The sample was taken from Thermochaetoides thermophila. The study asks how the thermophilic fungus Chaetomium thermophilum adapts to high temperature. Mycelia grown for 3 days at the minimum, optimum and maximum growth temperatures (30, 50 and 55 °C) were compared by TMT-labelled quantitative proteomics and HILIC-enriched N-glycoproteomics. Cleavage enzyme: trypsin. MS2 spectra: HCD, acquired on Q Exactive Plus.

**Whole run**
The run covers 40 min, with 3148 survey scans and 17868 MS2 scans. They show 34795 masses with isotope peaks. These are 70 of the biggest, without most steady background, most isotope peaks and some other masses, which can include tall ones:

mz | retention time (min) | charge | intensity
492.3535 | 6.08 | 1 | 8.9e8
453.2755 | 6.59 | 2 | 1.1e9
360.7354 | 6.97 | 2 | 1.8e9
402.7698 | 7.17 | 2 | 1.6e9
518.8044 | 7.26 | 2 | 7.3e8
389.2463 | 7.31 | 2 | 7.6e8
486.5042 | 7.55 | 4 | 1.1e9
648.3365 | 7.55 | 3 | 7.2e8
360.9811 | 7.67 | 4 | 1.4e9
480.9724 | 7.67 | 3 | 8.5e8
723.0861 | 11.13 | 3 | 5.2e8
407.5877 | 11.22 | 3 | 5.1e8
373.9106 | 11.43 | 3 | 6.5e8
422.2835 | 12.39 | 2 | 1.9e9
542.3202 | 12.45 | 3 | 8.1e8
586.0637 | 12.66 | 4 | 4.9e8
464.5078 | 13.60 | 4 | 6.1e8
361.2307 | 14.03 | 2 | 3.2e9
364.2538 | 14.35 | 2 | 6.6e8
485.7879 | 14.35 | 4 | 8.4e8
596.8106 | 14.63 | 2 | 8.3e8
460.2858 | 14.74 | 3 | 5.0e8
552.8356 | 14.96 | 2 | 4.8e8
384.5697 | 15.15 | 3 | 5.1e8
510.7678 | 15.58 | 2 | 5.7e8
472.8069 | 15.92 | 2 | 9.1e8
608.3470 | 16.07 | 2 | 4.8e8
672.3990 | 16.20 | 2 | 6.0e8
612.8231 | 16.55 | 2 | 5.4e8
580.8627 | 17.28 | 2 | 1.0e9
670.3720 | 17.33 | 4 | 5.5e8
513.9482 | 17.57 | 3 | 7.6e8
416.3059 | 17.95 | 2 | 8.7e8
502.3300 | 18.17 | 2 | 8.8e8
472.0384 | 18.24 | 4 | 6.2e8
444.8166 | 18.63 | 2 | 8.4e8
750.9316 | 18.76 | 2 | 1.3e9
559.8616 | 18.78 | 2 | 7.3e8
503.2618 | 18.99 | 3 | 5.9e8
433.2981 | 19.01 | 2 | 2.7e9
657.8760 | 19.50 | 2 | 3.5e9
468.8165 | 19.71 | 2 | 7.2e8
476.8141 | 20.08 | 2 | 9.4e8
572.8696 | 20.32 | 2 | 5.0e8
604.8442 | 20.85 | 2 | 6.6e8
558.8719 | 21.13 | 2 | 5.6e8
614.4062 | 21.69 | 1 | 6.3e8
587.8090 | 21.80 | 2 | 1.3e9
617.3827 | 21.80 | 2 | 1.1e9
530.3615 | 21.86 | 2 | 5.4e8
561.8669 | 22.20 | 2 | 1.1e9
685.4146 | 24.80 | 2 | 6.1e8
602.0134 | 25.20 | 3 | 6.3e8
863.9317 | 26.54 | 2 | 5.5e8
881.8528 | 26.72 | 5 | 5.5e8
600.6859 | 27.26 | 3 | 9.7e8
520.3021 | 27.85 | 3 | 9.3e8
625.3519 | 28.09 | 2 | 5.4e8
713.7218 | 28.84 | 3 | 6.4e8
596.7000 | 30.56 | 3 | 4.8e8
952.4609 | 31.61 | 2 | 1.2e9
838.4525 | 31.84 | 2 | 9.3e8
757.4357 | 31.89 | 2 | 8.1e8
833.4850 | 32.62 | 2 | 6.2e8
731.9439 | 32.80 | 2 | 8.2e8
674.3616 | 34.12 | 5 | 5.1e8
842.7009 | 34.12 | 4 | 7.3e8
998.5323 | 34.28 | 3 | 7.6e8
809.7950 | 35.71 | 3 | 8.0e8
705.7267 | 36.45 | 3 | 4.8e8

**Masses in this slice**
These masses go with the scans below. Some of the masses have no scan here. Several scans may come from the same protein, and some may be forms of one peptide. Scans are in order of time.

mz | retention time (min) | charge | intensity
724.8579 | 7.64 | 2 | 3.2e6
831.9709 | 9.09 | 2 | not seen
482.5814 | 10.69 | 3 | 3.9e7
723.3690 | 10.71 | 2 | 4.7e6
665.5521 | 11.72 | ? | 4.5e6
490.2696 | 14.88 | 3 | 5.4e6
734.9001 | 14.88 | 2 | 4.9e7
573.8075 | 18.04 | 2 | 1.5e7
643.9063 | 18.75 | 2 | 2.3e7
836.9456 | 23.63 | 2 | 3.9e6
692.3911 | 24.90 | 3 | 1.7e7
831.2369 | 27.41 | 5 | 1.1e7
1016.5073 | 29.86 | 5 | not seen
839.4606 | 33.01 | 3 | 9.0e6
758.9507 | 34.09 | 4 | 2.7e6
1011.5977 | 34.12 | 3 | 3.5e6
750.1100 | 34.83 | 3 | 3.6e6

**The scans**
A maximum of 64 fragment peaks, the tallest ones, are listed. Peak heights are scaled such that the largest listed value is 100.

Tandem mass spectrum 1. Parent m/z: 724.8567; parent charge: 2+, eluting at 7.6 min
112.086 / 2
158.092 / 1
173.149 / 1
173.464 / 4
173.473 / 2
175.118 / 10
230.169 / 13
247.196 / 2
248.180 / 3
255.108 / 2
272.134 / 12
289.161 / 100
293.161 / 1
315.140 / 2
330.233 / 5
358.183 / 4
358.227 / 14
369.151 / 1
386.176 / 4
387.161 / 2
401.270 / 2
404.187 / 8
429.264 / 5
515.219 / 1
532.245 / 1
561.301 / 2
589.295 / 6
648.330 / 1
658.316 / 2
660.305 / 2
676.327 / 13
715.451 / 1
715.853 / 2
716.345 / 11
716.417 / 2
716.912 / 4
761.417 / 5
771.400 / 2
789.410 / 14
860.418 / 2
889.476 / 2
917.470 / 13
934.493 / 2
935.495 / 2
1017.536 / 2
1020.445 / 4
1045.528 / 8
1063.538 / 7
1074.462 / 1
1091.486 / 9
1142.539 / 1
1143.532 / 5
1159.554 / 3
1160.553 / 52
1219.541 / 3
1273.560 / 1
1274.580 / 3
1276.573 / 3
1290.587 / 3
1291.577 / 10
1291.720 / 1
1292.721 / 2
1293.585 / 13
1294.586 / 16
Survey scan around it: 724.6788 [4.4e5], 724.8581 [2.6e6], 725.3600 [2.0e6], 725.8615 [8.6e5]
Peptide call: [TMT6plex]-QAC[Carbamidomethyl]SIQQN[Deamidated]NR
Chance of being right: 99%
Peak assignments:
289.161,y2
1160.553,b8
358.227,b1
789.410,b5
230.169,tag ion
917.470,b6
676.327,b4
272.134,y2-NH3
716.345,precursor-NH3 2+
175.118,y1
1091.486,y9
1045.528,b7
404.187,y3
589.295,b3
429.264,b2
330.233,a1
1143.532,b8-NH3
761.417,a5
1020.445,y8
386.176,y3-H2O
387.161,y3-NH3
889.476,a6
1017.536,a7
860.418,y7
561.301,a3
715.853,precursor-H2O 2+
401.270,a2
771.400,b5-H2O
660.305,y5
112.086,immonium R-NH3
658.316,b4-H2O
648.330,a4
158.092,y1-NH3
532.245,y4
1142.539,b8-H2O
515.219,y4-NH3
1074.462,y9-NH3

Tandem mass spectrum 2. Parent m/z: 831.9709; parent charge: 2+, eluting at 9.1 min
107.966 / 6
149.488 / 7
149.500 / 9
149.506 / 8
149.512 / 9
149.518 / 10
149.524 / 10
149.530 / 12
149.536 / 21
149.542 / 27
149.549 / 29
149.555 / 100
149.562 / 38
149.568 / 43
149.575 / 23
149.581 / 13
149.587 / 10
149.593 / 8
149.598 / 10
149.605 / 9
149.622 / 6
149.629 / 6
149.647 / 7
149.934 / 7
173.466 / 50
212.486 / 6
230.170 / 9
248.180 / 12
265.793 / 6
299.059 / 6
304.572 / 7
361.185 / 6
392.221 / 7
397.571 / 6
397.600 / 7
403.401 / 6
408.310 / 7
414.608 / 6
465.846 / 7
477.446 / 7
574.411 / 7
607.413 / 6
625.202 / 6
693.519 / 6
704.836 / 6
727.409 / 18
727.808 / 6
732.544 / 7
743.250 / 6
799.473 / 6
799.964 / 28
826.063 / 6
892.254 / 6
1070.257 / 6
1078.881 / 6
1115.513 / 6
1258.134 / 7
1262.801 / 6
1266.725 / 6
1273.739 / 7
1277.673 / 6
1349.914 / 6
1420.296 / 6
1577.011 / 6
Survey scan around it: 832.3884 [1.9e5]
Peptide call: unassigned

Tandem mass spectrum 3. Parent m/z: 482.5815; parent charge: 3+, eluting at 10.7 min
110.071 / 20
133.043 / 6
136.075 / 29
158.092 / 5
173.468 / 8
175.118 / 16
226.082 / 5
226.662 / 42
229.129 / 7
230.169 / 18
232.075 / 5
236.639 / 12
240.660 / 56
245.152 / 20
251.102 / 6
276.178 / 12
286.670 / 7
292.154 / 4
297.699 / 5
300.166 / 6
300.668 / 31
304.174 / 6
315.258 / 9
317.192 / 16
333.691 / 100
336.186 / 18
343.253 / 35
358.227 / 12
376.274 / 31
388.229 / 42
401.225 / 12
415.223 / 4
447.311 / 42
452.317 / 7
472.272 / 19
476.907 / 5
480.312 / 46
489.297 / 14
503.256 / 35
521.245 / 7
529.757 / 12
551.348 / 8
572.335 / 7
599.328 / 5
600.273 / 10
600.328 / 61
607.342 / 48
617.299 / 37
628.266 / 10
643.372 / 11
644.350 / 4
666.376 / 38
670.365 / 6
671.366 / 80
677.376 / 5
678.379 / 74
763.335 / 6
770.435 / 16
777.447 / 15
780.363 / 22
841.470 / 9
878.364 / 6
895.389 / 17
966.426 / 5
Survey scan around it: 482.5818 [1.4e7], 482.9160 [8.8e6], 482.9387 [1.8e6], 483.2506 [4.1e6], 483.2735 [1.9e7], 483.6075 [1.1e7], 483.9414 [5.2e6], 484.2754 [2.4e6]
Peptide call: [TMT6plex]-LHADYNDAAAR
Chance of being right: 99%
Peak assignments:
333.691,b4 2+
240.660,b2 2+
480.312,b2
388.229,y4
666.376,b4
617.299,y6
503.256,y5
343.253,b1
136.075,immonium Y
780.363,y7
110.071,immonium H
230.169,tag ion
895.389,y8
175.118,y1
317.192,y3
529.757,b7 2+
276.178,b3 2+
600.273,y6-NH3
315.258,a1
551.348,b3
229.129,y2-NH3
452.317,a2
521.245,b7-NH3 2+
878.364,y8-NH3
763.335,y7-NH3
300.166,y3-NH3
158.092,y1-NH3
966.426,y9
476.907,precursor-NH3 3+
415.223,b5 2+

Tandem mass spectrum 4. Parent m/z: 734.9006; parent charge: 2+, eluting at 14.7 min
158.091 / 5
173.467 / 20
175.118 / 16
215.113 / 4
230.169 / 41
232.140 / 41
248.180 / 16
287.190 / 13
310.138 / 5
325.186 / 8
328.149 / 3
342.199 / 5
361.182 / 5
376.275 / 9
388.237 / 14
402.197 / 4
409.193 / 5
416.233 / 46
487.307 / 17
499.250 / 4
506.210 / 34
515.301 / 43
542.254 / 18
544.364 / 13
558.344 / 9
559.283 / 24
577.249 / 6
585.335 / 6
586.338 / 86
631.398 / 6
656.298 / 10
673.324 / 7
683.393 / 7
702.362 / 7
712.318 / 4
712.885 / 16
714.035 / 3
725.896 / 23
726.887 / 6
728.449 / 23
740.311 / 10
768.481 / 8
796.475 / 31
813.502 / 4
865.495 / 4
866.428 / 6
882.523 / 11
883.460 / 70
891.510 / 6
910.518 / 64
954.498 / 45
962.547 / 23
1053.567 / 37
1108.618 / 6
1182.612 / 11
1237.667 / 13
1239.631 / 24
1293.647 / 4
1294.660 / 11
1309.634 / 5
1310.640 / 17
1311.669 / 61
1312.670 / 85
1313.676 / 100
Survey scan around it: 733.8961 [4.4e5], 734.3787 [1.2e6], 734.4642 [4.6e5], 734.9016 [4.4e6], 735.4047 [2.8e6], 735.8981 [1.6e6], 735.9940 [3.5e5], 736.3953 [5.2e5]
Peptide call: [TMT6plex]-GEVAPLNPTEGR
Chance of being right: 99%
Peak assignments:
586.338,b4
883.460,y8
910.518,b7
416.233,b2
954.498,y9
515.301,b3
230.169,tag ion
232.140,y2
1053.567,y10
796.475,b6
559.283,y5
725.896,precursor-H2O 2+
542.254,y5-NH3
487.307,a3
175.118,y1
388.237,a2
287.190,b1
1237.667,b10
1182.612,y11
882.523,a7
656.298,y6-NH3
558.344,a4
768.481,a6
325.186,int PLN
673.324,y6
683.393,b5
866.428,y8-NH3
1108.618,b9
361.182,y3
310.138,int PTE-H2O
158.091,y1-NH3
215.113,y2-NH3
328.149,int PTE

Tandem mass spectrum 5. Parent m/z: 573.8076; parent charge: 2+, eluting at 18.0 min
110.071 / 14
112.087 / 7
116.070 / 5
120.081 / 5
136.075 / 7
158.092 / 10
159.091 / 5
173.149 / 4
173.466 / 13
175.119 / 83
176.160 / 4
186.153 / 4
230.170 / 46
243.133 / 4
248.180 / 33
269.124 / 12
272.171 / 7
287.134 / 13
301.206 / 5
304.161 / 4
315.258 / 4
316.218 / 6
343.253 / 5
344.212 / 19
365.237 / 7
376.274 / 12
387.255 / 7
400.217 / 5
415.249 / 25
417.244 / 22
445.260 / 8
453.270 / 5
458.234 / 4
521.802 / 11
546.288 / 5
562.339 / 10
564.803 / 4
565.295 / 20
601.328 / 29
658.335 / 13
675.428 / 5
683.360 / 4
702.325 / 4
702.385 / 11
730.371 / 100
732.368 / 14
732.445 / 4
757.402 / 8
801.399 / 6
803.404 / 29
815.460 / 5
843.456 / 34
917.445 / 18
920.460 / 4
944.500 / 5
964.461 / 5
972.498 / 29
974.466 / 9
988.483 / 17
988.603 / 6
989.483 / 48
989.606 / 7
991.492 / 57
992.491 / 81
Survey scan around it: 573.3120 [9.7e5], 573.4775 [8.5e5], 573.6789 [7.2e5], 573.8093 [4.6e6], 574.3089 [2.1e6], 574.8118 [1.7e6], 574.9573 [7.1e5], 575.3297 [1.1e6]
Peptide call: [TMT6plex]-NAWEIER
Chance of being right: 99%
Peak assignments:
730.371,b4
175.119,y1
230.170,tag ion
843.456,b5
803.404,y6
972.498,b6
601.328,b3
415.249,b2
417.244,y3
565.295,precursor-NH3 2+
344.212,b1
732.368,y5
287.134,y2-NH3
158.092,y1-NH3
387.255,a2
112.087,immonium R-NH3
316.218,a1
546.288,y4
944.500,a6
815.460,a5
159.091,immonium W
400.217,y3-NH3
304.161,y2
564.803,precursor-H2O 2+
243.133,int EI

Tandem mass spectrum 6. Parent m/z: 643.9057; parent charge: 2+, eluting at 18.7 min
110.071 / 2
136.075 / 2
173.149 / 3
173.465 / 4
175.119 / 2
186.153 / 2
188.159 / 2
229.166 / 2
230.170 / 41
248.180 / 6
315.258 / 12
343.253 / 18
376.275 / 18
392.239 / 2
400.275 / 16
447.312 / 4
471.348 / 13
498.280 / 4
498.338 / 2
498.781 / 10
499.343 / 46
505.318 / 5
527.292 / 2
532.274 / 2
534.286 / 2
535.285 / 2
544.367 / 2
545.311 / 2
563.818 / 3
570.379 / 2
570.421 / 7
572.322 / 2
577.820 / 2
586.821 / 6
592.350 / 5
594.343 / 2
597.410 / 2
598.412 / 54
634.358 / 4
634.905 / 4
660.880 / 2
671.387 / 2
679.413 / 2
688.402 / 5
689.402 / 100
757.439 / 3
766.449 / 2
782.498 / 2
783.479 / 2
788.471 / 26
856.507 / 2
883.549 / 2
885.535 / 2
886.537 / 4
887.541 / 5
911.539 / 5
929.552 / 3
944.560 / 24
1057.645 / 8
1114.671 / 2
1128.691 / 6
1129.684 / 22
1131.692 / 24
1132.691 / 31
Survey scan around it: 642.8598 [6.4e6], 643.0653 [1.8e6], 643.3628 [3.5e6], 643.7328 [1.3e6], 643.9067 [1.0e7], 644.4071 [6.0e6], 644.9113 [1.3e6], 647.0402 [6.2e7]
Peptide call: [TMT6plex]-LGVVPSEK[TMT6plex]
Chance of being right: 99%
Peak assignments:
689.402,y4
598.412,b4
499.343,b3
230.170,tag ion
788.471,y5
944.560,y7
343.253,b1
376.275,y1
400.275,b2
471.348,a3
315.258,a1
570.421,a4
887.541,y6
911.539,b7
592.350,y3
505.318,y2
634.905,precursor-H2O 2+
671.387,y4-H2O
782.498,b6
883.549,a7

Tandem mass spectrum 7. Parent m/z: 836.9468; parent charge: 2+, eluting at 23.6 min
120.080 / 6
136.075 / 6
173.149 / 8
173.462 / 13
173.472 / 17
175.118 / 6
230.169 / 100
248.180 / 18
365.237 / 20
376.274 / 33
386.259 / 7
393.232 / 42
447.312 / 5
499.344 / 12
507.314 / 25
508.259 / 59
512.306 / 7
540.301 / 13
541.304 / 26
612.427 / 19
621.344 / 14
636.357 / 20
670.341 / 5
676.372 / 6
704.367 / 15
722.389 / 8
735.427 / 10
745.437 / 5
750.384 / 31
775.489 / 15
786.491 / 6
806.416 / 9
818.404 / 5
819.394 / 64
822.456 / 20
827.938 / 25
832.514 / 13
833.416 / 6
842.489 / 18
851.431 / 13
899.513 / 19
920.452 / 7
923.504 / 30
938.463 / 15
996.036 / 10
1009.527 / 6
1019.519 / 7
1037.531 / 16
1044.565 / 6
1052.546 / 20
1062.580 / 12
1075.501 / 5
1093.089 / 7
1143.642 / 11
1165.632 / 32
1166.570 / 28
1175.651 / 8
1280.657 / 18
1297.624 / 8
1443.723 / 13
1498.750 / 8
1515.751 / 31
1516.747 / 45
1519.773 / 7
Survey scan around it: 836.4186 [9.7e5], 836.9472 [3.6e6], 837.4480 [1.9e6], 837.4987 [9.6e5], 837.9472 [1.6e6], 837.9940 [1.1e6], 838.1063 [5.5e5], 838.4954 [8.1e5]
Peptide call: [TMT6plex]-YDLETSVEMK[TMT6plex]
Chance of being right: 99%
Peak assignments:
230.169,tag ion
508.259,b2
393.232,b1
376.274,y1
1165.632,y8
750.384,b4
923.504,y6
1166.570,b8
827.938,precursor-H2O 2+
507.314,y2
636.357,y3
1052.546,y7
365.237,a1
822.456,y5
1280.657,y9
1037.531,b7
938.463,b6
621.344,b3
851.431,b5
735.427,y4
722.389,a4
1297.624,b9
920.452,b6-H2O
1019.519,b7-H2O
136.075,immonium Y
833.416,b5-H2O

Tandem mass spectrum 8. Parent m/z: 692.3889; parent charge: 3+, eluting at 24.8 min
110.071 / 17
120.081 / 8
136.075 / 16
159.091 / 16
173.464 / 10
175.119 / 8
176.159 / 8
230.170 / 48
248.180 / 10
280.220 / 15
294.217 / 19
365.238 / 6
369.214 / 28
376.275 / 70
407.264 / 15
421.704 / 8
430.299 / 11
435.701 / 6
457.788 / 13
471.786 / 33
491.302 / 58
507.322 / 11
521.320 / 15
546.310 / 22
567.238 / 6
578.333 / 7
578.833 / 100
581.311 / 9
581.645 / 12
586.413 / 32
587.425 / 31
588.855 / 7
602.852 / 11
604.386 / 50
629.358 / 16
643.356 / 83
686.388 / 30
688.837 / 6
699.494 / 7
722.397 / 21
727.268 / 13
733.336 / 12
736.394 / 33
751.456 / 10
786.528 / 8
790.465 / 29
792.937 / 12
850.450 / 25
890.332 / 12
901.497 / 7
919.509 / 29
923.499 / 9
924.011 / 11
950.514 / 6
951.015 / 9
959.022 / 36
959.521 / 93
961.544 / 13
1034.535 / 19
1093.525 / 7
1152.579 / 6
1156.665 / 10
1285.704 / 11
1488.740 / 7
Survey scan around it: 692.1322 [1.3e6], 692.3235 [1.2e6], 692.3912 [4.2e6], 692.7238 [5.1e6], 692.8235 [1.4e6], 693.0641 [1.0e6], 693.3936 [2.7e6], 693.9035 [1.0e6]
Peptide call: [TMT6plex]-K[TMT6plex]PEEVDEWLDK[TMT6plex]
Chance of being right: 99%
Peak assignments:
578.833,b6 2+
643.356,b7 2+
376.275,y1
491.302,y2
604.386,y3
230.170,tag ion
471.786,b4 2+
736.394,b8 2+
587.425,b1
686.388,precursor-H2O 3+
790.465,y4
919.509,y5
850.450,b10 2+
294.217,b1 2+
1034.535,y6
159.091,immonium W
521.320,b5 2+
407.264,b3 2+
792.937,b9 2+
1285.704,b7
1156.665,b6
901.497,y5-H2O
1488.740,y10

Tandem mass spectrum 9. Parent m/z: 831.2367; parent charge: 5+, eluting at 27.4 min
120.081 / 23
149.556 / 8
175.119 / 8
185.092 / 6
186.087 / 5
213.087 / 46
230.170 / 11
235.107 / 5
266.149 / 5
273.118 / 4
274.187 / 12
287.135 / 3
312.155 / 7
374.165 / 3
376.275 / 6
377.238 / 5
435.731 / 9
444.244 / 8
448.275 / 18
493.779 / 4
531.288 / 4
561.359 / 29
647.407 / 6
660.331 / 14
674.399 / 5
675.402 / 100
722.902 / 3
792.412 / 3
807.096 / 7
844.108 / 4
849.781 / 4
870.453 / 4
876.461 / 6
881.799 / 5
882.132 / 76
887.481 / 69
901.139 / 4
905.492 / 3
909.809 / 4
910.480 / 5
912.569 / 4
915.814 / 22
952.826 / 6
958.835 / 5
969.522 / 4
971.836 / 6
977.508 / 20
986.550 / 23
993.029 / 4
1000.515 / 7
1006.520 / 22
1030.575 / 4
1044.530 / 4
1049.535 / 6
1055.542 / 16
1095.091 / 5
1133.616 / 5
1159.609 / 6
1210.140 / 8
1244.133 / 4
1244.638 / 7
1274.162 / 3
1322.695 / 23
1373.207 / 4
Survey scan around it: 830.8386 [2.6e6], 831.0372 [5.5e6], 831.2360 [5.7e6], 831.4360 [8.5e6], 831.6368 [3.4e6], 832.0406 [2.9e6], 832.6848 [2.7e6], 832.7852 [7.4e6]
Peptide call: [TMT6plex]-FALNPDVFSGQTPQTEEEK[TMT6plex]EQLAK[TMT6plex]DEQEVR as its M+2 isotope
Chance of being right: 98%
Peak assignments:
675.402,b4
882.132,y18 3+
887.481,b6
213.087,int PD
561.359,b3
120.081,immonium F
1322.695,y18 2+
986.550,b7
1006.520,y22 3+
915.814,y19 3+
977.508,y21 3+
448.275,b2
1055.542,y23 3+
660.331,y5
274.187,y2
230.170,tag ion
175.119,y1
1210.140,y16 2+
312.155,int PDV
807.096,y16 3+
185.092,int PD-CO
1159.609,y15 2+
647.407,a4
377.238,b1
1095.091,y14 2+
235.107,int FS
266.149,y4 2+
1133.616,b8
186.087,int GQ
969.522,b7-NH3
870.453,b6-NH3
531.288,y4
1030.575,y13 2+
273.118,int SGQ
849.781,y17 3+
1373.207,y19 2+
287.135,int GQT
374.165,int SGQT
1274.162,y17 2+
722.902,y10 2+

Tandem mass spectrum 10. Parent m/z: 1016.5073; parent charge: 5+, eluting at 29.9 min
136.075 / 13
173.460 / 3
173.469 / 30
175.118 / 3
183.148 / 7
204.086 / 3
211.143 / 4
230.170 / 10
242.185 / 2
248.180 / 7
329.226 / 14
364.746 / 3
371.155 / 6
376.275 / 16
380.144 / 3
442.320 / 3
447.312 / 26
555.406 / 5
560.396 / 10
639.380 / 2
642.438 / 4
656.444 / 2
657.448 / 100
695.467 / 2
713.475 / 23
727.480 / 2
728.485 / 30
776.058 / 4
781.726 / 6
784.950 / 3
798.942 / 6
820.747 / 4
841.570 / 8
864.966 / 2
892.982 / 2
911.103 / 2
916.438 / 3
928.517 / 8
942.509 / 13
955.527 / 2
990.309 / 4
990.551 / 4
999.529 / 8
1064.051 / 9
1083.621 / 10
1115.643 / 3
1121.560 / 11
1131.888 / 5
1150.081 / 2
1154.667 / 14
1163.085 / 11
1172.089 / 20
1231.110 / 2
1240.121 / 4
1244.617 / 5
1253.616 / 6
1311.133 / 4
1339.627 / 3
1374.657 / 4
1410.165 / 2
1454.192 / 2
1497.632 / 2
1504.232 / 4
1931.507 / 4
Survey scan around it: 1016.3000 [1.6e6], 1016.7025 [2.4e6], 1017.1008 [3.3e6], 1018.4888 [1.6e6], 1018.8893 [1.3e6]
Peptide call: not identified

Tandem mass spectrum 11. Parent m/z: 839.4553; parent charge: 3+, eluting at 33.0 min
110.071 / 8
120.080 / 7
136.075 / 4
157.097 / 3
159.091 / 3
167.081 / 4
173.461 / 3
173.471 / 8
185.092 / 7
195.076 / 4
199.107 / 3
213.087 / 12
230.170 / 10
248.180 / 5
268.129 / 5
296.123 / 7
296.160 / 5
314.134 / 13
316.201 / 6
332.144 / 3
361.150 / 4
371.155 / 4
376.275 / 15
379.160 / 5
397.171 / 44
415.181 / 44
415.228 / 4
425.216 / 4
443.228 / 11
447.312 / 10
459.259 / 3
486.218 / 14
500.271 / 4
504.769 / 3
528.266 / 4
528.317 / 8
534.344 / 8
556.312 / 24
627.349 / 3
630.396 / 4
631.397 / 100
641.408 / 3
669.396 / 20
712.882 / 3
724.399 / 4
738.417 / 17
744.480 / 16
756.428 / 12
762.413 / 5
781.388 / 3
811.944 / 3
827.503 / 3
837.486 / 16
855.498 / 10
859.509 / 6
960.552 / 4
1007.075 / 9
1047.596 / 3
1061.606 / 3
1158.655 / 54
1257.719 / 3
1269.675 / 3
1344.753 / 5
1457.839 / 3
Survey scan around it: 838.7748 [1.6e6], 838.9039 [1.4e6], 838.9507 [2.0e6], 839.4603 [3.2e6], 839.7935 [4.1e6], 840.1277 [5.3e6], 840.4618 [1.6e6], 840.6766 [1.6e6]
Peptide call: [Acetyl]-STTTAPPTFIISVPTTDIPSAK[TMT6plex]
Chance of being right: 90%
Peak assignments:
631.397,y4
1158.655,y9
415.181,b4-H2O
556.312,int PPTFI
669.396,int PPTFII
744.480,y5
376.275,y1
486.218,b5-H2O
314.134,b3-H2O
213.087,b2-H2O
443.228,int PPTF
447.312,y2
230.170,tag ion
1007.075,y17 2+
534.344,y3
120.080,immonium F
185.092,int PS
859.509,y6
316.201,y4 2+
1344.753,y11
296.160,int PPT
960.552,y7
528.266,int PTTDI
167.081,int PS-H2O
199.107,int PT
459.259,int PTFI
157.097,int PS-CO
1257.719,y10
1457.839,y12
1061.606,y8
332.144,b3

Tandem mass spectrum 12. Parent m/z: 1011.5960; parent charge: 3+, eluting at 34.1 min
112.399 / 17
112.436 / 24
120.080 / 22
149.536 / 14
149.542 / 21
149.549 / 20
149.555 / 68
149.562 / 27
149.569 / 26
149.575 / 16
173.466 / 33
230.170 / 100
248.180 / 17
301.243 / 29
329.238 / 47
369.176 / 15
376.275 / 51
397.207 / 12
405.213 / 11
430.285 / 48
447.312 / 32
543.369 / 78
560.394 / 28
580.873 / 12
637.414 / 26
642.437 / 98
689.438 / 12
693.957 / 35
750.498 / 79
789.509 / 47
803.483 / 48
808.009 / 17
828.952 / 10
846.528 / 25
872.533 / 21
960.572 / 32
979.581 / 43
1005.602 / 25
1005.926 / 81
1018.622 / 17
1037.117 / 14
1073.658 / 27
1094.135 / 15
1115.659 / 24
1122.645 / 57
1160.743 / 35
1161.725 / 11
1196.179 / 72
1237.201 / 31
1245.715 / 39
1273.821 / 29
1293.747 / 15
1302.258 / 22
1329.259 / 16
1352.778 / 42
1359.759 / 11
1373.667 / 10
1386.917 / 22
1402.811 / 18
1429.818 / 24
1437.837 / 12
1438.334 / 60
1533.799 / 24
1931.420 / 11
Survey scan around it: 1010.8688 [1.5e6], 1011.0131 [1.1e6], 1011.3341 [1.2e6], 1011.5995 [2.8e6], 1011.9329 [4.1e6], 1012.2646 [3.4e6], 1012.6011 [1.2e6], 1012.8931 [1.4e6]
Peptide call: [TMT6plex]-VTLVFGNISEEDILLK[TMT6plex]NELAK[TMT6plex]
Chance of being right: 99%
Peak assignments:
230.170,tag ion
642.437,b4
1005.926,precursor-NH3 3+
750.498,y9 2+
543.369,b3
1196.179,y17 2+
1122.645,y16 2+
376.275,y1
803.483,y5
430.285,b2
329.238,b1
789.509,b5
1352.778,y20 2+
1245.715,y18 2+
1160.743,y6
693.957,y8 2+
960.572,b7
447.312,y2
1237.201,b18 2+
1273.821,y7
301.243,a1
560.394,y3
1073.658,b8
637.414,y7 2+
846.528,b6
1005.602,precursor-H2O 3+
1115.659,b16 2+
1533.799,b12
120.080,immonium F
1302.258,y19 2+
1386.917,y8
872.533,y11 2+
808.009,y10 2+
1329.259,b20 2+
1094.135,y15 2+
1293.747,b19 2+
1037.117,y14 2+
580.873,y6 2+
689.438,y4

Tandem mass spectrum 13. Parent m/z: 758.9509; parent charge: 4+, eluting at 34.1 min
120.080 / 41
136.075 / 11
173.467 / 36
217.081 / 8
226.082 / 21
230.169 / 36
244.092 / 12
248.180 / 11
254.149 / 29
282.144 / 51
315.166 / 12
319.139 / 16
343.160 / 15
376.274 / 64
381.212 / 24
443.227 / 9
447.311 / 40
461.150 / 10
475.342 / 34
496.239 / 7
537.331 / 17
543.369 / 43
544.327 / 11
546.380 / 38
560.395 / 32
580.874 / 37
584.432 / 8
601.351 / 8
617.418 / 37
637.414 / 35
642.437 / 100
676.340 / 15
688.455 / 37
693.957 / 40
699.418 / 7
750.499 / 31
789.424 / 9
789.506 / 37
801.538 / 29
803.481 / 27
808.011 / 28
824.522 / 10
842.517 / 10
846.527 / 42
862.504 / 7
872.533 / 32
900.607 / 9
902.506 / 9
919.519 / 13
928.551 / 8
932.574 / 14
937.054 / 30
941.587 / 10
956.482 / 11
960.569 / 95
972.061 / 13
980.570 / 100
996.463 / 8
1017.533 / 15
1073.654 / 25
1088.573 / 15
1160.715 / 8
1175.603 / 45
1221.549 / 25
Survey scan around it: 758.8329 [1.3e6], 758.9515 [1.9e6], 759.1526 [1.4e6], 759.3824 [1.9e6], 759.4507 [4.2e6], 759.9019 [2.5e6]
The same neutral mass as scan 12, in a different charge state and at about the same time. Shared peaks include scan 12's y3, y5, y6 2+, y7 2+, y8 2+, y9 2+, y10 2+ and y11 2+.
Peptide call: [TMT6plex]-VTLVFGNISEEDILLK[TMT6plex]NELAK[TMT6plex]
Chance of being right: 99%
Peak assignments:
642.437,b4
980.570,y13 2+
960.569,b7
376.274,y1
543.369,b3
846.527,b6
120.080,immonium F
693.957,y8 2+
447.311,y2
580.874,y6 2+
789.506,b5
230.169,tag ion
637.414,y7 2+
560.395,y3
872.533,y11 2+
750.499,y9 2+
937.054,y12 2+
808.011,y10 2+
803.481,y5
1073.654,b8
226.082,int NE-H2O
319.139,int FGN
932.574,a7
972.061,y13-NH3 2+
244.092,int NE
315.166,int NIS
461.150,int SEED
601.351,int K[TMT6plex]NE
217.081,int SE
584.432,int LLK[TMT6plex]

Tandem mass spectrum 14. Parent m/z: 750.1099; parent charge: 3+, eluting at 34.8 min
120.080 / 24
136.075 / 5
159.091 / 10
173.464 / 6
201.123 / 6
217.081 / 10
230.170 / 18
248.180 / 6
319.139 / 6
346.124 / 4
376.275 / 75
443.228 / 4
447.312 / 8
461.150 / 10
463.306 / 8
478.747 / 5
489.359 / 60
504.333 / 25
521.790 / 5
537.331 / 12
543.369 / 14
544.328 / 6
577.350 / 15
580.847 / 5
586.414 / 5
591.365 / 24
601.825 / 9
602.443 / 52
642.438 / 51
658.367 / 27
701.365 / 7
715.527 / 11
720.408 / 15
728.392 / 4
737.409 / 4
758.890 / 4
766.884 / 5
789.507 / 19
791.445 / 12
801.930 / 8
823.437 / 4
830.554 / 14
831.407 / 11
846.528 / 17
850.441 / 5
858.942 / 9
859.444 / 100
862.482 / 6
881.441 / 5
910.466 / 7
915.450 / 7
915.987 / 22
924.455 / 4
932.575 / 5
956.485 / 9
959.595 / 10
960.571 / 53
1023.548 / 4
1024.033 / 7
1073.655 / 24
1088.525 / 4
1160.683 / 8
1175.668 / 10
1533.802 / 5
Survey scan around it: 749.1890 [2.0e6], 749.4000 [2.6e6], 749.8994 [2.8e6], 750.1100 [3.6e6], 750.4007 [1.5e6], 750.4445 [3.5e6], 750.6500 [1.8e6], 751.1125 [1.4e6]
Against scan 12, this peptide measures about 784.46 Da lighter. The peaks in common include that scan's b3, b4, b5, b6, b7, b8, b12 and y1. Moved by the same mass: scan 12's y7 to 489.359 (y2 here).
Peptide call: [TMT6plex]-VTLVFGNISEEDILLK[TMT6plex]
Chance of being right: 99%
Peak assignments:
376.275,y1
489.359,y2
960.571,b7
602.443,y3
642.438,b4
120.080,immonium F
1073.655,b8
789.507,b5
230.170,tag ion
846.528,b6
543.369,b3
830.554,y5
715.527,y4
461.150,int SEED
959.595,y6
1175.668,y8
217.081,int SE
1160.683,b9
319.139,int FGN
201.123,int IS
932.575,a7
1533.802,b12
346.124,int SEE

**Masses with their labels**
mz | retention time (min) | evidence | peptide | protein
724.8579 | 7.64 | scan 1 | [TMT6plex]-QAC[Carbamidomethyl]SIQQN[Deamidated]NR | Fe2OG dioxygenase domain-containing protein (G0SG45)
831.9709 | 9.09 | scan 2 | not assigned | -
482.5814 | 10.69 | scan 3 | [TMT6plex]-LHADYNDAAAR | CLU1
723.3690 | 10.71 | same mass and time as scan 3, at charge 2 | [TMT6plex]-LHADYNDAAAR | CLU1
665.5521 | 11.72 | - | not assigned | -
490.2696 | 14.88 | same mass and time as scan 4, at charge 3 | [TMT6plex]-GEVAPLNPTEGR | CLU1
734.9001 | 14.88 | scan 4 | [TMT6plex]-GEVAPLNPTEGR | CLU1
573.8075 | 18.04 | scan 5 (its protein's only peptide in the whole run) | [TMT6plex]-NAWEIER | Striatin N-terminal domain-containing protein (G0RYQ9) (rests on one peptide)
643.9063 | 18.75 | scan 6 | [TMT6plex]-LGVVPSEK[TMT6plex] | Fe2OG dioxygenase domain-containing protein (G0SG45)
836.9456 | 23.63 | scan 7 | [TMT6plex]-YDLETSVEMK[TMT6plex] | CLU1
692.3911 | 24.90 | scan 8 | [TMT6plex]-K[TMT6plex]PEEVDEWLDK[TMT6plex] | VOC domain-containing protein (G0SAA7)
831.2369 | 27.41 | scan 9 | [TMT6plex]-FALNPDVFSGQTPQTEEEK[TMT6plex]EQLAK[TMT6plex]DEQEVR as its M+2 isotope | CLU1
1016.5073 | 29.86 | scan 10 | not assigned | -
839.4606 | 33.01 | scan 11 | [Acetyl]-STTTAPPTFIISVPTTDIPSAK[TMT6plex] | VOC domain-containing protein (G0SAA7)
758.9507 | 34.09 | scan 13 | [TMT6plex]-VTLVFGNISEEDILLK[TMT6plex]NELAK[TMT6plex] | NADH-cytochrome b5 reductase (G0SF05)
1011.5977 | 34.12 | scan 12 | [TMT6plex]-VTLVFGNISEEDILLK[TMT6plex]NELAK[TMT6plex] | NADH-cytochrome b5 reductase (G0SF05)
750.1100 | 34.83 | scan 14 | [TMT6plex]-VTLVFGNISEEDILLK[TMT6plex] | NADH-cytochrome b5 reductase (G0SF05)

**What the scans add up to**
- Scans 1 and 6: 2 peptides of Fe2OG dioxygenase domain-containing protein (CTHT_0064990, G0SG45, Chaetomium thermophilum). These scans cover residues 68-77 and 310-317 of its 384 residues.
- Scans 3, 4, 7 and 9: 4 peptides of Clustered mitochondria protein homolog (CLU1, G0S6Y4, Chaetomium thermophilum). These scans cover residues 367-377, 385-396, 527-536 and 663-692 of its 1276 residues.
- Scans 8 and 11: 2 peptides of VOC domain-containing protein (CTHT_0041600, G0SAA7, Chaetomium thermophilum). These scans cover residues 2-23 and 91-101 of its 154 residues.
- Scans 12, 13 and 14: 2 peptides of NADH-cytochrome b5 reductase (CTHT_0060350, G0SF05, Chaetomium thermophilum). These scans cover residues 239-259 of its 349 residues.